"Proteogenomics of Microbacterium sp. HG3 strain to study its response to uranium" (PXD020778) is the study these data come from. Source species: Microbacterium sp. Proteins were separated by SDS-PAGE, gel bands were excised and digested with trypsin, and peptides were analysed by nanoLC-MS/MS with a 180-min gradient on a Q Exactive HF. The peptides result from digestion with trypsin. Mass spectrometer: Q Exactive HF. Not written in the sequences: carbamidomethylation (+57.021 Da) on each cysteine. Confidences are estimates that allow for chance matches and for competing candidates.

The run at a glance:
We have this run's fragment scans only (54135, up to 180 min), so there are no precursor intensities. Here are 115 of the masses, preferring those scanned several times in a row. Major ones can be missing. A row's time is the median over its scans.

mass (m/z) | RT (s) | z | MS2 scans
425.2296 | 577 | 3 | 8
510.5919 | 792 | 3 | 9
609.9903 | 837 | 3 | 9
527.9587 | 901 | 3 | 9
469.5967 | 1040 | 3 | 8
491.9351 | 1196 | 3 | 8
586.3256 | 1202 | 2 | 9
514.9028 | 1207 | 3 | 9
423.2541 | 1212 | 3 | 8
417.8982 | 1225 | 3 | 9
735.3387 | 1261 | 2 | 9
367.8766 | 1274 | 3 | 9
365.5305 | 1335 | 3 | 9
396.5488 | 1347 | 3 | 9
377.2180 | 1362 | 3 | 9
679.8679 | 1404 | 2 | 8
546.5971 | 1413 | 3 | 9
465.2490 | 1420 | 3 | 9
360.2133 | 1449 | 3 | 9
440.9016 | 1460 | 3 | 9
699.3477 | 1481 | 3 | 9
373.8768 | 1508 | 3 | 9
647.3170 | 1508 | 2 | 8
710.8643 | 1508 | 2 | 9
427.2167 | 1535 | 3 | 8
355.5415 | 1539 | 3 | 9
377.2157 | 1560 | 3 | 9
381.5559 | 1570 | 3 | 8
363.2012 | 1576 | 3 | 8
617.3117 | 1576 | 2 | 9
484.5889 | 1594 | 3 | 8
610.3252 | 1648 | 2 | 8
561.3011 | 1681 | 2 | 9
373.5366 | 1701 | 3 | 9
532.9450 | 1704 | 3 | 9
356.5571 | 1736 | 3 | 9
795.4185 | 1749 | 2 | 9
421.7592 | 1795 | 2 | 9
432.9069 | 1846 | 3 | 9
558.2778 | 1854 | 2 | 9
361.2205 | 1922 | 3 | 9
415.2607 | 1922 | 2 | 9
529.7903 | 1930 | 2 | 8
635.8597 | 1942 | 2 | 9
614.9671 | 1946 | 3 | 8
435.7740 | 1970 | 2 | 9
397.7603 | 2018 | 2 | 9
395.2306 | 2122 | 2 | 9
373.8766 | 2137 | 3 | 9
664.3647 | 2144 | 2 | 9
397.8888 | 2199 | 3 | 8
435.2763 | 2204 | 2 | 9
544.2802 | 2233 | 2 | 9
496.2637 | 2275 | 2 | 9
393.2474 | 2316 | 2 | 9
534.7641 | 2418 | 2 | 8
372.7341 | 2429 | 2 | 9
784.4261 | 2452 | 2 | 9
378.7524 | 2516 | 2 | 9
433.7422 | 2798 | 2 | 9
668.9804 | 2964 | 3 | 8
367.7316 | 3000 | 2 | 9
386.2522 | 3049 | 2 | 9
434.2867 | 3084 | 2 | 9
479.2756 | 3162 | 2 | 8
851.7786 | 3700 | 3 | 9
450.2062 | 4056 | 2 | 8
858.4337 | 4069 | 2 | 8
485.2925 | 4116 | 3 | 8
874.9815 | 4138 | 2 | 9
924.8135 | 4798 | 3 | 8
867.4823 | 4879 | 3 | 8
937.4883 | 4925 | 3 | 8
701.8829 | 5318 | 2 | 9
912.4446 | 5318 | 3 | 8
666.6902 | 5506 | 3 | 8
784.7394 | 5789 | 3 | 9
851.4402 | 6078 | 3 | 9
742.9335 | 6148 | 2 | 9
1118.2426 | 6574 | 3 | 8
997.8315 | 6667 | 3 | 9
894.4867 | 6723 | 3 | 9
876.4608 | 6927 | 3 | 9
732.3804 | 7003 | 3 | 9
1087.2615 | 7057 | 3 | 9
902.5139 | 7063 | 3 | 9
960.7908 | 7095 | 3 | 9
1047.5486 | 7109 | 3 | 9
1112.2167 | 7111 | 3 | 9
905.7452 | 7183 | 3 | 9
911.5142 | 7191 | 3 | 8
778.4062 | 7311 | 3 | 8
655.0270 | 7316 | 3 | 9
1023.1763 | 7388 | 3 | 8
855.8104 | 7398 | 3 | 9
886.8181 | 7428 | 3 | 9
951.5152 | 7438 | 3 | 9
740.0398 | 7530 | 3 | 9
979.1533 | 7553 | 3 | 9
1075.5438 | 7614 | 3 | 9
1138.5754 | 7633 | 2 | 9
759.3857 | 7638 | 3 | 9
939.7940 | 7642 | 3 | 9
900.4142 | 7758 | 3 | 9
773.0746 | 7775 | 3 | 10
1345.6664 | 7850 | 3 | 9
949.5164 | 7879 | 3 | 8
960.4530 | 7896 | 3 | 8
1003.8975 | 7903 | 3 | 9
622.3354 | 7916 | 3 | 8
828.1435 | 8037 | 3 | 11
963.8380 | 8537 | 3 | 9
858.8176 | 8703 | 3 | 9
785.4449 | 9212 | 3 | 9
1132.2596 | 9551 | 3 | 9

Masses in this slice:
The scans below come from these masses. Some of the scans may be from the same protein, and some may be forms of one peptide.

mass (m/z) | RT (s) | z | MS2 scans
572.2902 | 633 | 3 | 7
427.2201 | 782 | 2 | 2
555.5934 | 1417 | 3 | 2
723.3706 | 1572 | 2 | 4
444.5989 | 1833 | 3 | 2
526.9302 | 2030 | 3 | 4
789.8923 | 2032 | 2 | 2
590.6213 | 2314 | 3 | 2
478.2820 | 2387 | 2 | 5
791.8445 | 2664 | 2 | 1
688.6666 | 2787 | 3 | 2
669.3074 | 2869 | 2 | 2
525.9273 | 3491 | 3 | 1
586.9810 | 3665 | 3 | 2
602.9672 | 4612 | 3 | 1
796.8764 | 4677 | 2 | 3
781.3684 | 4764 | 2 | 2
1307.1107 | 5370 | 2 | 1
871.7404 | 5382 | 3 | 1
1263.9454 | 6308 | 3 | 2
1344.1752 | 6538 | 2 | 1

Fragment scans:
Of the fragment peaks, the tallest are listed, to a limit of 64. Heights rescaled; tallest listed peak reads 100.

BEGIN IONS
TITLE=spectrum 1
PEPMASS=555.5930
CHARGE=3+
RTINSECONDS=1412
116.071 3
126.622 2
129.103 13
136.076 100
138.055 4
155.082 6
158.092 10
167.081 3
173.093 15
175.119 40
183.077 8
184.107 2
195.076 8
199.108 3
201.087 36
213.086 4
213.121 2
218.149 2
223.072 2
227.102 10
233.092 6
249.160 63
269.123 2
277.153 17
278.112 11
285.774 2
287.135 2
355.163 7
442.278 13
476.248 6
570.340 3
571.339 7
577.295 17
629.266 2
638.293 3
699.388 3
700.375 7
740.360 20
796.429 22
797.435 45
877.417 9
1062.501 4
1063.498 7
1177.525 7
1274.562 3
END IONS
Fragment ions: 175.119 y1+, 476.248 y4+, 577.295 y5+, 740.360 y6+, 877.417 y7+, 1062.501 y9+, 1177.525 y10+, 277.153 b2+, 158.092 y1-NH3+, 249.160 a2+, 213.086 internal-PN[Deamidated], 278.112 internal-YN, 136.076 imm Y
Plausible peptides:
  IYNPN[Deamidated]GQHYTSVDR (95%)

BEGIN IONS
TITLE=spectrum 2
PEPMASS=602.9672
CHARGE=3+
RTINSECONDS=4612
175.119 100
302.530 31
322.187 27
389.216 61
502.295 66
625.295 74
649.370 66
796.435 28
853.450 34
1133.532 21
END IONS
Fragment ions: 175.119 y1+, 389.216 y3+, 502.295 y4+, 649.370 y5+, 796.435 y6+, 853.450 y7+, 322.187 b3+, 625.295 b6+
Plausible peptides:
  LAHSTDPMTGFFLVDR (99%)

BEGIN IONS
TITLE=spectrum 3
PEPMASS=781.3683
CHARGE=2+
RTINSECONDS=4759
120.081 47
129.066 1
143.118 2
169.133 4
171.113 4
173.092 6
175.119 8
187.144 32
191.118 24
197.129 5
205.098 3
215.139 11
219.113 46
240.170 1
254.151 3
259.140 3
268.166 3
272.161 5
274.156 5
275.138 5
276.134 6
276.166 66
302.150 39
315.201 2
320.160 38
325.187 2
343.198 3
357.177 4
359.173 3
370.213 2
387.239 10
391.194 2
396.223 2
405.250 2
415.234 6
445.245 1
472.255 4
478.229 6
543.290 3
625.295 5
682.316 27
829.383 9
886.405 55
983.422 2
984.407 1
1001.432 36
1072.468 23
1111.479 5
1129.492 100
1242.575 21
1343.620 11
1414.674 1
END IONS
Fragment ions: 175.119 y1+, 276.166 y2+, 391.194 y3+, 478.229 y4+, 625.295 y5+, 682.316 y6+, 829.383 y7+, 886.405 y8+, 1001.432 y9+, 1072.468 y10+, 1129.492 y11+, 1242.575 y12+, 1343.620 y13+, 219.113 b2+, 320.160 b3+, 259.140 y2-NH3+, 983.422 y9-H2O+, 984.407 y9-NH3+, 1111.479 y11-H2O+, 302.150 b3-H2O+, 415.234 b4-H2O+, 472.255 b5-H2O+, 543.290 b6-H2O+, 191.118 a2+, 129.066 internal-GA, 143.118 internal-LG-CO, 171.113 internal-LG, 173.092 internal-AT, 187.144 internal-TL-CO, 197.129 internal-TL-H2O, 205.098 internal-GF, 215.139 internal-TL, 254.151 internal-TLG-H2O, 272.161 internal-TLG, 343.198 internal-ATLG, 357.177 internal-LGAD, 120.081 imm F
Plausible peptides:
  FATLGADGFGFSDTR (99%)

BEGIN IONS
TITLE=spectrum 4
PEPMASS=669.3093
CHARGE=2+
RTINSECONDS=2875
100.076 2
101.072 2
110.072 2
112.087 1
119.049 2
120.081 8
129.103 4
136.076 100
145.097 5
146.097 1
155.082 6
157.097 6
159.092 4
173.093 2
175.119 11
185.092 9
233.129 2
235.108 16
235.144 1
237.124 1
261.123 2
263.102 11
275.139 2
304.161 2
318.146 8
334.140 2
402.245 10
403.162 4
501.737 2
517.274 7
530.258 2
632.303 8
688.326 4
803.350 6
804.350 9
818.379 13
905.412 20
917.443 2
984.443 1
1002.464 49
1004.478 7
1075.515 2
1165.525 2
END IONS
Fragment ions: 175.119 y1+, 402.245 y3+, 517.274 y4+, 632.303 y5+, 818.379 y6+, 905.412 y7+, 1002.464 y8+, 501.737 y8++, 1165.525 y9+, 173.093 b2+, 155.082 b2-H2O+, 318.146 b3-H2O+, 145.097 a2+, 157.097 internal-PS-CO, 185.092 internal-PS, 233.129 internal-YP-CO, 261.123 internal-YP, 101.072 imm Q, 112.087 imm R-NH3, 136.076 imm Y, 159.092 imm W
Plausible peptides:
  ATYPSWDDVQR (99%)

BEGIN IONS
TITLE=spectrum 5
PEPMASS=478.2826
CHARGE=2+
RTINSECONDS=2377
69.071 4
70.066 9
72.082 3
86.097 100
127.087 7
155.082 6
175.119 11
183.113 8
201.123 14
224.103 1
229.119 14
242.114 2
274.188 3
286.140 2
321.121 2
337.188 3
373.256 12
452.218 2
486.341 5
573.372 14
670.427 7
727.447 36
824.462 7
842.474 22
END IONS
Fragment ions: 175.119 y1+, 274.188 y2+, 373.256 y3+, 486.341 y4+, 573.372 y5+, 670.427 y6+, 727.447 y7+, 842.474 y8+, 229.119 b2+, 286.140 b3+, 824.462 y8-H2O+, 452.218 b5-H2O+, 201.123 a2+, 127.087 internal-GP-CO, 155.082 internal-GP, 224.103 internal-GPS-H2O, 242.114 internal-GPS, 70.066 imm P, 72.082 imm V, 86.097 imm L/I
Plausible peptides:
  IDGPSIVVR (99%)

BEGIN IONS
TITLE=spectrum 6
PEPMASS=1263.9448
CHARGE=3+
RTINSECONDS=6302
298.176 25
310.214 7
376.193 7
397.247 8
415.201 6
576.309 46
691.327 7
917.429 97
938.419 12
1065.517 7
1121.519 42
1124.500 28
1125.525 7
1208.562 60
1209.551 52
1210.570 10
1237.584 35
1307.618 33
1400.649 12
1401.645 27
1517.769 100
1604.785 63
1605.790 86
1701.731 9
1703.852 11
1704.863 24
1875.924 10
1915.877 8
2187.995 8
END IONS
Fragment ions: 376.193 y3+, 576.309 y5+, 691.327 y6+, 917.429 y8+, 1121.519 y10+, 1208.562 y11+, 1307.618 y12+, 1517.769 y14+, 1604.785 y15+, 1703.852 y16+, 1875.924 y18+, 938.419 b9+, 1124.500 b10+, 1237.584 b11+, 1400.649 b12+, 298.176 internal-SPI, 1605.790 y15+ isotope
Plausible peptides:
  IVSEDHAADWLYNGETITAVSPIVSGFPEDSINSR (90%)

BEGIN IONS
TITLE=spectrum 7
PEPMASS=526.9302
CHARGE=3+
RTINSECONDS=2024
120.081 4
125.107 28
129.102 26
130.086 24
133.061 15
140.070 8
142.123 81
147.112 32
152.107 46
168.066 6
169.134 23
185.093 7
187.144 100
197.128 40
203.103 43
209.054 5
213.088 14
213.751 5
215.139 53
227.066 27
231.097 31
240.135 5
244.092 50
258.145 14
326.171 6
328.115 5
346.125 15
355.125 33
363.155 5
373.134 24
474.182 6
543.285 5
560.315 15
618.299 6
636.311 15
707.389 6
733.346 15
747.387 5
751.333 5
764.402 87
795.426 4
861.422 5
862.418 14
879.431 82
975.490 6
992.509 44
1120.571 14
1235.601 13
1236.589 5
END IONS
Fragment ions: 147.112 y1+, 560.315 y4+, 707.389 y5+, 764.402 y6+, 879.431 y7+, 992.509 y8+, 1120.571 y9+, 1235.601 y10+, 618.299 y10++, 733.346 y12++, 215.139 b2+, 129.102 y1-H2O+, 130.086 y1-NH3+, 258.145 y2-H2O+, 543.285 y4-NH3+, 861.422 y7-H2O+, 975.490 y8-NH3+, 197.128 b2-H2O+, 326.171 b3-H2O+, 187.144 a2+, 203.103 internal-TE-CO, 213.088 internal-TE-H2O, 231.097 internal-TE, 244.092 internal-DQ, 328.115 internal-TED-H2O, 346.125 internal-TED, 355.125 internal-EDQ-H2O, 373.134 internal-EDQ, 474.182 internal-TEDQ, 120.081 imm F
Plausible peptides:
  LTEDQLDGFRQEK (99%)

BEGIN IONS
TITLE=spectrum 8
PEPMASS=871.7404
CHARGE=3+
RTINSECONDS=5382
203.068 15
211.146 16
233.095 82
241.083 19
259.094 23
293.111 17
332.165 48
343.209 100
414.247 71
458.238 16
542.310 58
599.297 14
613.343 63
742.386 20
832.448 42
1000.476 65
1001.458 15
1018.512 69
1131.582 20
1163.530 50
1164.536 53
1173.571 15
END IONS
Fragment ions: 343.209 y3+, 414.247 y4+, 542.310 y5+, 613.343 y6+, 742.386 y7+, 1000.476 y9+, 1163.530 y10+, 233.095 b2+, 332.165 b3+, 241.083 internal-EE-H2O, 259.094 internal-EE, 293.111 internal-YE, 1164.536 y10+ isotope
Plausible peptides:
  TMVYLGLADEEEVYEEEAQAPAR (90%)

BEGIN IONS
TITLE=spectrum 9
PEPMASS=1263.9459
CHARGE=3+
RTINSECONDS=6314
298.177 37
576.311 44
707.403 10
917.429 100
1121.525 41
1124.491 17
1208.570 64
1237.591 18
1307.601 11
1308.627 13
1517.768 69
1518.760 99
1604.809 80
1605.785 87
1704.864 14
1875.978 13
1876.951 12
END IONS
Same precursor as scan 6 and at about the same time. Recurring here: that scan's b11+, y5+, y8+, y10+, y11+, y12+, y14+ and y15+.
Fragment ions: 576.311 y5+, 917.429 y8+, 1121.525 y10+, 1208.570 y11+, 1307.601 y12+, 1517.768 y14+, 1604.809 y15+, 1875.978 y18+, 1124.491 b10+, 1237.591 b11+, 298.177 internal-SPI, 1518.760 y14+ isotope
Plausible peptides:
  IVSEDHAADWLYNGETITAVSPIVSGFPEDSINSR (90%)

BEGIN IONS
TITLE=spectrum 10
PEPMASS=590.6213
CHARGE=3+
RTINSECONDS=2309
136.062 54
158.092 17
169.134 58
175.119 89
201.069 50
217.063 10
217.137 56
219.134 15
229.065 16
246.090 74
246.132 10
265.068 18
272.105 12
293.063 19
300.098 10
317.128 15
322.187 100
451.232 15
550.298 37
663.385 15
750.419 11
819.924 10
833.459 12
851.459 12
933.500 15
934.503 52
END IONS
Fragment ions: 175.119 y1+, 322.187 y2+, 451.232 y3+, 550.298 y4+, 663.385 y5+, 750.419 y6+, 851.459 y7+, 246.090 b2+, 317.128 b3+, 158.092 y1-NH3+, 833.459 y7-H2O+, 229.065 b2-NH3+, 300.098 b3-NH3+
Plausible peptides:
  MNATTERDTSIVEFR (99%)

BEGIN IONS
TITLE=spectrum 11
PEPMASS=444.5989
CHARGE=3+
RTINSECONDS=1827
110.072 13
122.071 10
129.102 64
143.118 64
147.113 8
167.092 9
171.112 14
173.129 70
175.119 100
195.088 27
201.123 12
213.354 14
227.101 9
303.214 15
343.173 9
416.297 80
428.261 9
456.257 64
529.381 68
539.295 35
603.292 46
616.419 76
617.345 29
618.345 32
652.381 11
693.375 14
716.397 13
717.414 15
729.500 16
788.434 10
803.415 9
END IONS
Fragment ions: 175.119 y1+, 303.214 y2+, 416.297 y3+, 529.381 y4+, 616.419 y5+, 729.500 y6+, 343.173 b3+, 456.257 b4+, 603.292 b5+, 803.415 b7+, 539.295 b5-CH4SO+, 652.381 b6-CH4SO+, 428.261 a4+, 173.129 internal-LS-CO, 201.123 internal-LS
Plausible peptides:
  GREIM[Oxidation]LSLLKR (99%)

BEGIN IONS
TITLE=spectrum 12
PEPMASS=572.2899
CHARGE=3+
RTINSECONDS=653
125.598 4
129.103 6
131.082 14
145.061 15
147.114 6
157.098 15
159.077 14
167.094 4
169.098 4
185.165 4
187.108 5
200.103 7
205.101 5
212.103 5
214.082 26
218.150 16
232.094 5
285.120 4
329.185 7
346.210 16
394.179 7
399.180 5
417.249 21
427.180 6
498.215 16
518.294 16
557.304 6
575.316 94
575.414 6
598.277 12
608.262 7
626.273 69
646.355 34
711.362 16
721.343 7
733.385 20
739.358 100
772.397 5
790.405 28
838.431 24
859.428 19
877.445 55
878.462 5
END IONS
Fragment ions: 147.114 y1+, 218.150 y2+, 346.210 y3+, 417.249 y4+, 518.294 y5+, 575.316 y6+, 646.355 y7+, 733.385 y8+, 790.405 y9+, 877.445 y10+, 427.180 b4+, 498.215 b5+, 626.273 b7+, 739.358 b8+, 838.431 b9+, 129.103 y1-H2O+, 329.185 y3-NH3+, 557.304 y6-H2O+, 772.397 y9-H2O+, 859.428 y10-H2O+, 608.262 b7-H2O+, 721.343 b8-H2O+, 205.101 a2+, 399.180 a4+, 598.277 a7+, 711.362 a8+, 131.082 internal-SA-CO, 145.061 internal-SG, 159.077 internal-SA, 169.098 internal-VS-H2O, 187.108 internal-VS, 200.103 internal-AQ, 214.082 internal-SGS-H2O, 232.094 internal-SGS
Plausible peptides:
  TMGHAGAIVSGSAGTAQAK (99%)

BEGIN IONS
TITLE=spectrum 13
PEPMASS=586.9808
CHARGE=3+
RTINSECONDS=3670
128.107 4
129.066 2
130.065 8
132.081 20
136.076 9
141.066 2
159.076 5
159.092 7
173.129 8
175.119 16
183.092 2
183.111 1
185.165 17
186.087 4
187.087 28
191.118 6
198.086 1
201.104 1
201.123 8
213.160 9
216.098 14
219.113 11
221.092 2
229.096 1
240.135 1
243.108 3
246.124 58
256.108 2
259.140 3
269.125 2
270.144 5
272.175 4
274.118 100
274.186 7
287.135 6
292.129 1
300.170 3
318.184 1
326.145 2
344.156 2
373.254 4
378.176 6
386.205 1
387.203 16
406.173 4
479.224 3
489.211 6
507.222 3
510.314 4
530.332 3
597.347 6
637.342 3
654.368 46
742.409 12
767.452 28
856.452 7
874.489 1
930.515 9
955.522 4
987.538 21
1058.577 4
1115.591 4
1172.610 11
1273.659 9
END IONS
Fragment ions: 175.119 y1+, 274.186 y2+, 373.254 y3+, 510.314 y4+, 597.347 y5+, 654.368 y6+, 767.452 y7+, 930.515 y8+, 987.538 y9+, 1058.577 y10+, 1115.591 y11+, 1172.610 y12+, 1273.659 y13+, 637.342 y13++, 274.118 b2+, 387.203 b3+, 256.108 b2-H2O+, 246.124 a2+, 129.066 internal-GA, 141.066 internal-TG-H2O, 159.076 internal-TG, 173.129 internal-VT-CO, 183.111 internal-VT-H2O, 185.165 internal-IV-CO, 186.087 internal-GGA, 198.086 internal-TGG-H2O, 201.123 internal-VT, 213.160 internal-IV, 216.098 internal-TGG, 221.092 internal-GY, 243.108 internal-GGAG, 272.175 internal-WI-CO, 287.135 internal-TGGA, 292.129 internal-AGY, 300.170 internal-WI, 136.076 imm Y, 159.092 imm W
Plausible peptides:
  SWIVTGGAGYIGSHVVR (99%)

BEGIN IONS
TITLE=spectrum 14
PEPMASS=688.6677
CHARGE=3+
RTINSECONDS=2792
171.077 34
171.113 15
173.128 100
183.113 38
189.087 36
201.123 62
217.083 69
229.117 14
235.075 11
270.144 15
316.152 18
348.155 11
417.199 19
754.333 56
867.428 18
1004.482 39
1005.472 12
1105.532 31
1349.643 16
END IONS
Fragment ions: 754.333 y6+, 867.428 y7+, 1004.482 y8+, 1105.532 y9+, 201.123 b2+, 417.199 b4+, 183.113 b2-H2O+, 270.144 b3-H2O+, 173.128 a2+, 171.077 internal-TS-H2O, 171.113 internal-VA, 189.087 internal-TS, 217.083 internal-SE, 229.117 internal-EV, 316.152 internal-SEV
Plausible peptides:
  VTSEVAESGVTHITFSRED (90%)

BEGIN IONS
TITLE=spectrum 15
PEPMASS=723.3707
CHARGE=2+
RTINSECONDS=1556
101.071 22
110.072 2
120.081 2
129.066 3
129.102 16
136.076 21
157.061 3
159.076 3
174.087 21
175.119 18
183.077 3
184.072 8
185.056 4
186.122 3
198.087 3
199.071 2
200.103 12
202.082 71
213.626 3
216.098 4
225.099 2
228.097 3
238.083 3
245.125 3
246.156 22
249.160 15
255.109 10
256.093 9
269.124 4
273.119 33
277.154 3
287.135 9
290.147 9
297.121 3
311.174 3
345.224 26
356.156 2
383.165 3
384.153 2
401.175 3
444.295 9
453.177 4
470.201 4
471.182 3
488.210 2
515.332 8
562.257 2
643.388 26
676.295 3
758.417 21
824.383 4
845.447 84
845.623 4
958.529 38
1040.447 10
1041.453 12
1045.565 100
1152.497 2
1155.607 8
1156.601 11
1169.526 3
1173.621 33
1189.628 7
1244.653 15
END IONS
Fragment ions: 175.119 y1+, 246.156 y2+, 345.224 y3+, 444.295 y4+, 515.332 y5+, 643.388 y6+, 758.417 y7+, 845.447 y8+, 958.529 y9+, 1045.565 y10+, 1173.621 y11+, 1244.653 y12+, 202.082 b2+, 273.119 b3+, 401.175 b4+, 488.210 b5+, 1155.607 y11-H2O+, 1156.601 y11-NH3+, 184.072 b2-H2O+, 185.056 b2-NH3+, 255.109 b3-H2O+, 256.093 b3-NH3+, 383.165 b4-H2O+, 384.153 b4-NH3+, 470.201 b5-H2O+, 471.182 b5-NH3+, 174.087 a2+, 245.125 a3+, 159.076 internal-SA, 198.087 internal-QS-H2O, 200.103 internal-AQ, 216.098 internal-QS, 269.124 internal-SAQ-H2O, 287.135 internal-SAQ, 101.071 imm Q
Plausible peptides:
  NSAQSLSDQAVVAR (99%)

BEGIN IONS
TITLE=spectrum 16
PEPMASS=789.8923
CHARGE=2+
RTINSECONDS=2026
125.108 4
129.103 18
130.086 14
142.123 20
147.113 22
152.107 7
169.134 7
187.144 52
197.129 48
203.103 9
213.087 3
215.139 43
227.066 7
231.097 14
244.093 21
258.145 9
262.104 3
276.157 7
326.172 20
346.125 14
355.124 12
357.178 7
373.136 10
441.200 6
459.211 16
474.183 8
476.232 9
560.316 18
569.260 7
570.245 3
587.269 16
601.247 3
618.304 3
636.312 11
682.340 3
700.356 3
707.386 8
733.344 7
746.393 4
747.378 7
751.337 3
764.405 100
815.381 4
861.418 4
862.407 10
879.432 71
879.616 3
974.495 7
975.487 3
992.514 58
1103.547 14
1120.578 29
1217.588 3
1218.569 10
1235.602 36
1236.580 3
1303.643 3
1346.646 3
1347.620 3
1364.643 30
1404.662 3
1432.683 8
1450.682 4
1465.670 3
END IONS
The same neutral mass as scan 7, at another charge and at about the same time. The peaks in common include that scan's y5+, y6+, y7+, y8+, y9+, y10+, y10++ and y12++.
Fragment ions: 147.113 y1+, 276.157 y2+, 560.316 y4+, 707.386 y5+, 764.405 y6+, 879.432 y7+, 992.514 y8+, 1120.578 y9+, 1235.602 y10+, 618.304 y10++, 1364.643 y11+, 733.344 y12++, 215.139 b2+, 459.211 b4+, 587.269 b5+, 700.356 b6+, 815.381 b7+, 1303.643 b11+, 1432.683 b12+, 129.103 y1-H2O+, 130.086 y1-NH3+, 258.145 y2-H2O+, 746.393 y6-H2O+, 747.378 y6-NH3+, 861.418 y7-H2O+, 862.407 y7-NH3+, 974.495 y8-H2O+, 975.487 y8-NH3+, 1103.547 y9-NH3+, 1217.588 y10-H2O+, 1218.569 y10-NH3+, 1346.646 y11-H2O+, 1347.620 y11-NH3+, 197.129 b2-H2O+, 326.172 b3-H2O+, 441.200 b4-H2O+, 569.260 b5-H2O+, 570.245 b5-NH3+, 682.340 b6-H2O+, 187.144 a2+, 203.103 internal-TE-CO, 213.087 internal-TE-H2O, 231.097 internal-TE, 244.093 internal-DQ, 346.125 internal-TED, 355.124 internal-EDQ-H2O, 357.178 internal-DQL, 373.136 internal-EDQ, 474.183 internal-TEDQ
Plausible peptides:
  LTEDQLDGFRQEK (99%)

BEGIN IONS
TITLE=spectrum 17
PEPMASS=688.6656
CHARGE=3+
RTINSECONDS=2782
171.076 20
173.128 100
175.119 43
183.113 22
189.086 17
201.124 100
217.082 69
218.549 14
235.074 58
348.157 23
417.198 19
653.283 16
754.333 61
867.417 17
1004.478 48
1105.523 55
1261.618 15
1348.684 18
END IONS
The same precursor as scan 14 and at about the same time. The peaks in common include scan 14's b2+, b4+, y6+, y7+, y8+ and y9+.
Fragment ions: 653.283 y5+, 754.333 y6+, 867.417 y7+, 1004.478 y8+, 1105.523 y9+, 1261.618 y11+, 201.124 b2+, 417.198 b4+, 183.113 b2-H2O+, 173.128 a2+, 171.076 internal-TS-H2O, 189.086 internal-TS, 217.082 internal-SE
Plausible peptides:
  VTSEVAESGVTHITFSRED (90%)

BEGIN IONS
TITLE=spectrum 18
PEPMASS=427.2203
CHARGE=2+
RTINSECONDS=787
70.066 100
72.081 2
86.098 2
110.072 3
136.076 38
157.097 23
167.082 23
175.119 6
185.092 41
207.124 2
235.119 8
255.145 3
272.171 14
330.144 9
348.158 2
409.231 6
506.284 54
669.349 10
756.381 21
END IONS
Fragment ions: 175.119 y1+, 272.171 y2+, 409.231 y3+, 506.284 y4+, 669.349 y5+, 756.381 y6+, 185.092 b2+, 348.158 b3+, 255.145 y2-NH3+, 167.082 b2-H2O+, 330.144 b3-H2O+, 157.097 a2+, 207.124 internal-PH-CO, 235.119 internal-PH, 70.066 imm P, 110.072 imm H, 136.076 imm Y
Plausible peptides:
  PSYPHPR (99%)

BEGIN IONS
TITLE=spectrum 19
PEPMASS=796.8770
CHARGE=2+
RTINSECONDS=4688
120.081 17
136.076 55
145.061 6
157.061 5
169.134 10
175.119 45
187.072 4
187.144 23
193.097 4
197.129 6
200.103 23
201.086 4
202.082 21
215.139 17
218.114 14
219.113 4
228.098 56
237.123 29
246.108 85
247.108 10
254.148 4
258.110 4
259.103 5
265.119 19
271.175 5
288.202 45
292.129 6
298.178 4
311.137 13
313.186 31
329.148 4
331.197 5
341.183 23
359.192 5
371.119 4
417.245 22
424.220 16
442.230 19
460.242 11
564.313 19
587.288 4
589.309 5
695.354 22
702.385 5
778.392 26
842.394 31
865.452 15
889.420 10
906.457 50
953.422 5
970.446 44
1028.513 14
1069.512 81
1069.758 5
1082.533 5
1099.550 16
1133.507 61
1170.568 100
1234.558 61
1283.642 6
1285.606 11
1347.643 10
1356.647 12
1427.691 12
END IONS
Fragment ions: 175.119 y1+, 288.202 y2+, 417.245 y3+, 564.313 y4+, 695.354 y5+, 842.394 y6+, 970.446 y7+, 1133.507 y8+, 1234.558 y9+, 1347.643 y10+, 145.061 b2+, 246.108 b3+, 359.192 b4+, 460.242 b5+, 271.175 y2-NH3+, 778.392 y6-CH4SO+, 953.422 y7-NH3+, 1069.512 y8-CH4SO+, 1170.568 y9-CH4SO+, 1283.642 y10-CH4SO+, 228.098 b3-H2O+, 341.183 b4-H2O+, 442.230 b5-H2O+, 218.114 a3+, 331.197 a4+, 187.144 internal-TL-CO, 197.129 internal-TL-H2O, 215.139 internal-TL, 237.123 internal-TY-CO, 247.108 internal-TY-H2O, 265.119 internal-TY, 292.129 internal-YQ, 120.081 imm F, 136.076 imm Y
Plausible peptides:
  SGTLTYQM[Oxidation]MFELR (98%)

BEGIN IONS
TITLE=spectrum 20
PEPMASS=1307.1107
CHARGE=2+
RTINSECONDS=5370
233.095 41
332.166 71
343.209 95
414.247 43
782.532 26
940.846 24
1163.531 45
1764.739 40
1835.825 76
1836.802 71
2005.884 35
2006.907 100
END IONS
Same neutral mass as scan 8, in a different charge state and at about the same time. Shared peaks include that scan's b2+, b3+, y3+, y4+ and y10+.
Fragment ions: 343.209 y3+, 414.247 y4+, 1163.531 y10+, 1764.739 y15+, 1835.825 y16+, 2005.884 y18+, 233.095 b2+, 332.166 b3+
Plausible peptides:
  TMVYLGLADEEEVYEEEAQAPAR (90%)

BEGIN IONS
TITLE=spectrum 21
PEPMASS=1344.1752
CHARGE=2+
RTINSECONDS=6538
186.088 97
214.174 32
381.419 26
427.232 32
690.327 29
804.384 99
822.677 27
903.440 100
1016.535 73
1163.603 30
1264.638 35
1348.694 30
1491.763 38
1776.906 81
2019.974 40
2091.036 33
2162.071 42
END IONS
Fragment ions: 690.327 y5+, 804.384 y6+, 903.440 y7+, 1016.535 y8+, 1163.603 y9+, 1264.638 y10+, 1491.763 y12+, 1776.906 y15+, 2019.974 y17+, 2091.036 y18+, 2162.071 y19+, 186.088 b2+, 427.232 b4+
Plausible peptides:
  GQLQVAANEGLDNLTFIVNCNLQR (90%)

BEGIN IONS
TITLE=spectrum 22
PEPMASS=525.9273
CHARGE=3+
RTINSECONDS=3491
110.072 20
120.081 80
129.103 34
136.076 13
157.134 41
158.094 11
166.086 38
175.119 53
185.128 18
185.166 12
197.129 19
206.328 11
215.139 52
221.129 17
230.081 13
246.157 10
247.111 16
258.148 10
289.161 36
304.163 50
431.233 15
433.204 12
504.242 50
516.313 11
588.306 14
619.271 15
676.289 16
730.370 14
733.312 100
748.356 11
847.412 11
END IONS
Fragment ions: 175.119 y1+, 304.163 y2+, 433.204 y3+, 504.242 y4+, 619.271 y5+, 676.289 y6+, 733.312 y7+, 185.128 b2+, 431.233 b4+, 730.370 b7+, 158.094 y1-NH3+, 157.134 a2+, 247.111 internal-VM[Oxidation]
Plausible peptides:
  AIVM[Oxidation]IGEIGGDAEER (99%)

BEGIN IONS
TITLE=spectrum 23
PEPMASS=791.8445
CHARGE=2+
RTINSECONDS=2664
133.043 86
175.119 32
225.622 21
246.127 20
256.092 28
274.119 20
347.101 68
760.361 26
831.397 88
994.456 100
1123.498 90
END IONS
Fragment ions: 175.119 y1+, 760.361 y6+, 831.397 y7+, 994.456 y8+, 1123.498 y9+, 347.101 b3+, 246.127 internal-CL-CO, 274.119 internal-CL, 133.043 imm C(cam)
Plausible peptides:
  GECLEYALNNDER (99%)

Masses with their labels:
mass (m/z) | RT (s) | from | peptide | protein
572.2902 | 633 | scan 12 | TMGHAGAIVSGSAGTAQAK | sucD
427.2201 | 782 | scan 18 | PSYPHPR | aceE
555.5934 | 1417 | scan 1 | IYNPN[Deamidated]GQHYTSVDR | aceE
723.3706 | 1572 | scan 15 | NSAQSLSDQAVVAR | M23 family metallopeptidase (A0AAD3X0R0)
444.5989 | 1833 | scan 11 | GREIM[Oxidation]LSLLKR | aceE
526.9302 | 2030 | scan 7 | LTEDQLDGFRQEK | aceE
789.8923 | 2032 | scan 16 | LTEDQLDGFRQEK | aceE
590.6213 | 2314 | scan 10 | MNATTERDTSIVEFR | -
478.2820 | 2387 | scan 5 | IDGPSIVVR | aceE
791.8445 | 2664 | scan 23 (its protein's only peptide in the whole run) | GECLEYALNNDER | whiB (rests on one peptide)
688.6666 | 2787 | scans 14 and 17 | VTSEVAESGVTHITFSRED | -
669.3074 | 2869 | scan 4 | ATYPSWDDVQR | M23 family metallopeptidase (A0AAD3X0R0)
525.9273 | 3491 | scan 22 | AIVM[Oxidation]IGEIGGDAEER | sucD
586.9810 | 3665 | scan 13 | SWIVTGGAGYIGSHVVR | -
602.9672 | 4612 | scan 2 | LAHSTDPMTGFFLVDR | -
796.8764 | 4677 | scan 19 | SGTLTYQM[Oxidation]MFELR | sucD
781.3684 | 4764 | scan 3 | FATLGADGFGFSDTR | aceE
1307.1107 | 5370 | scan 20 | TMVYLGLADEEEVYEEEAQAPAR | -
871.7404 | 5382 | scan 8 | TMVYLGLADEEEVYEEEAQAPAR | -
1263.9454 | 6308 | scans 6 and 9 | IVSEDHAADWLYNGETITAVSPIVSGFPEDSINSR | -
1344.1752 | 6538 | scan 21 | GQLQVAANEGLDNLTFIVNCNLQR | a variant or close relative of aceE

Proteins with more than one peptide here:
- Scans 1, 3, 5, 7, 11, 16, 18 and 21: 7 peptides of Pyruvate dehydrogenase (Acetyl-transferring), homodimeric type (aceE, A0ACD4BAR4, Microbacterium maritypicum) or of its close relatives.
- Scans 4 and 15: 2 peptides of M23 family metallopeptidase (F6W70_12450, A0AAD3X0R0, Microbacterium maritypicum). These scans cover residues 66-76 and 208-221 of its 452 residues.
- Scans 12, 19 and 22: 3 peptides of Succinate--CoA ligase [ADP-forming] subunit alpha (sucD, A0AAJ5VD31, Microbacterium maritypicum). These scans cover residues 165-177, 212-226 and 253-271 of its 300 residues.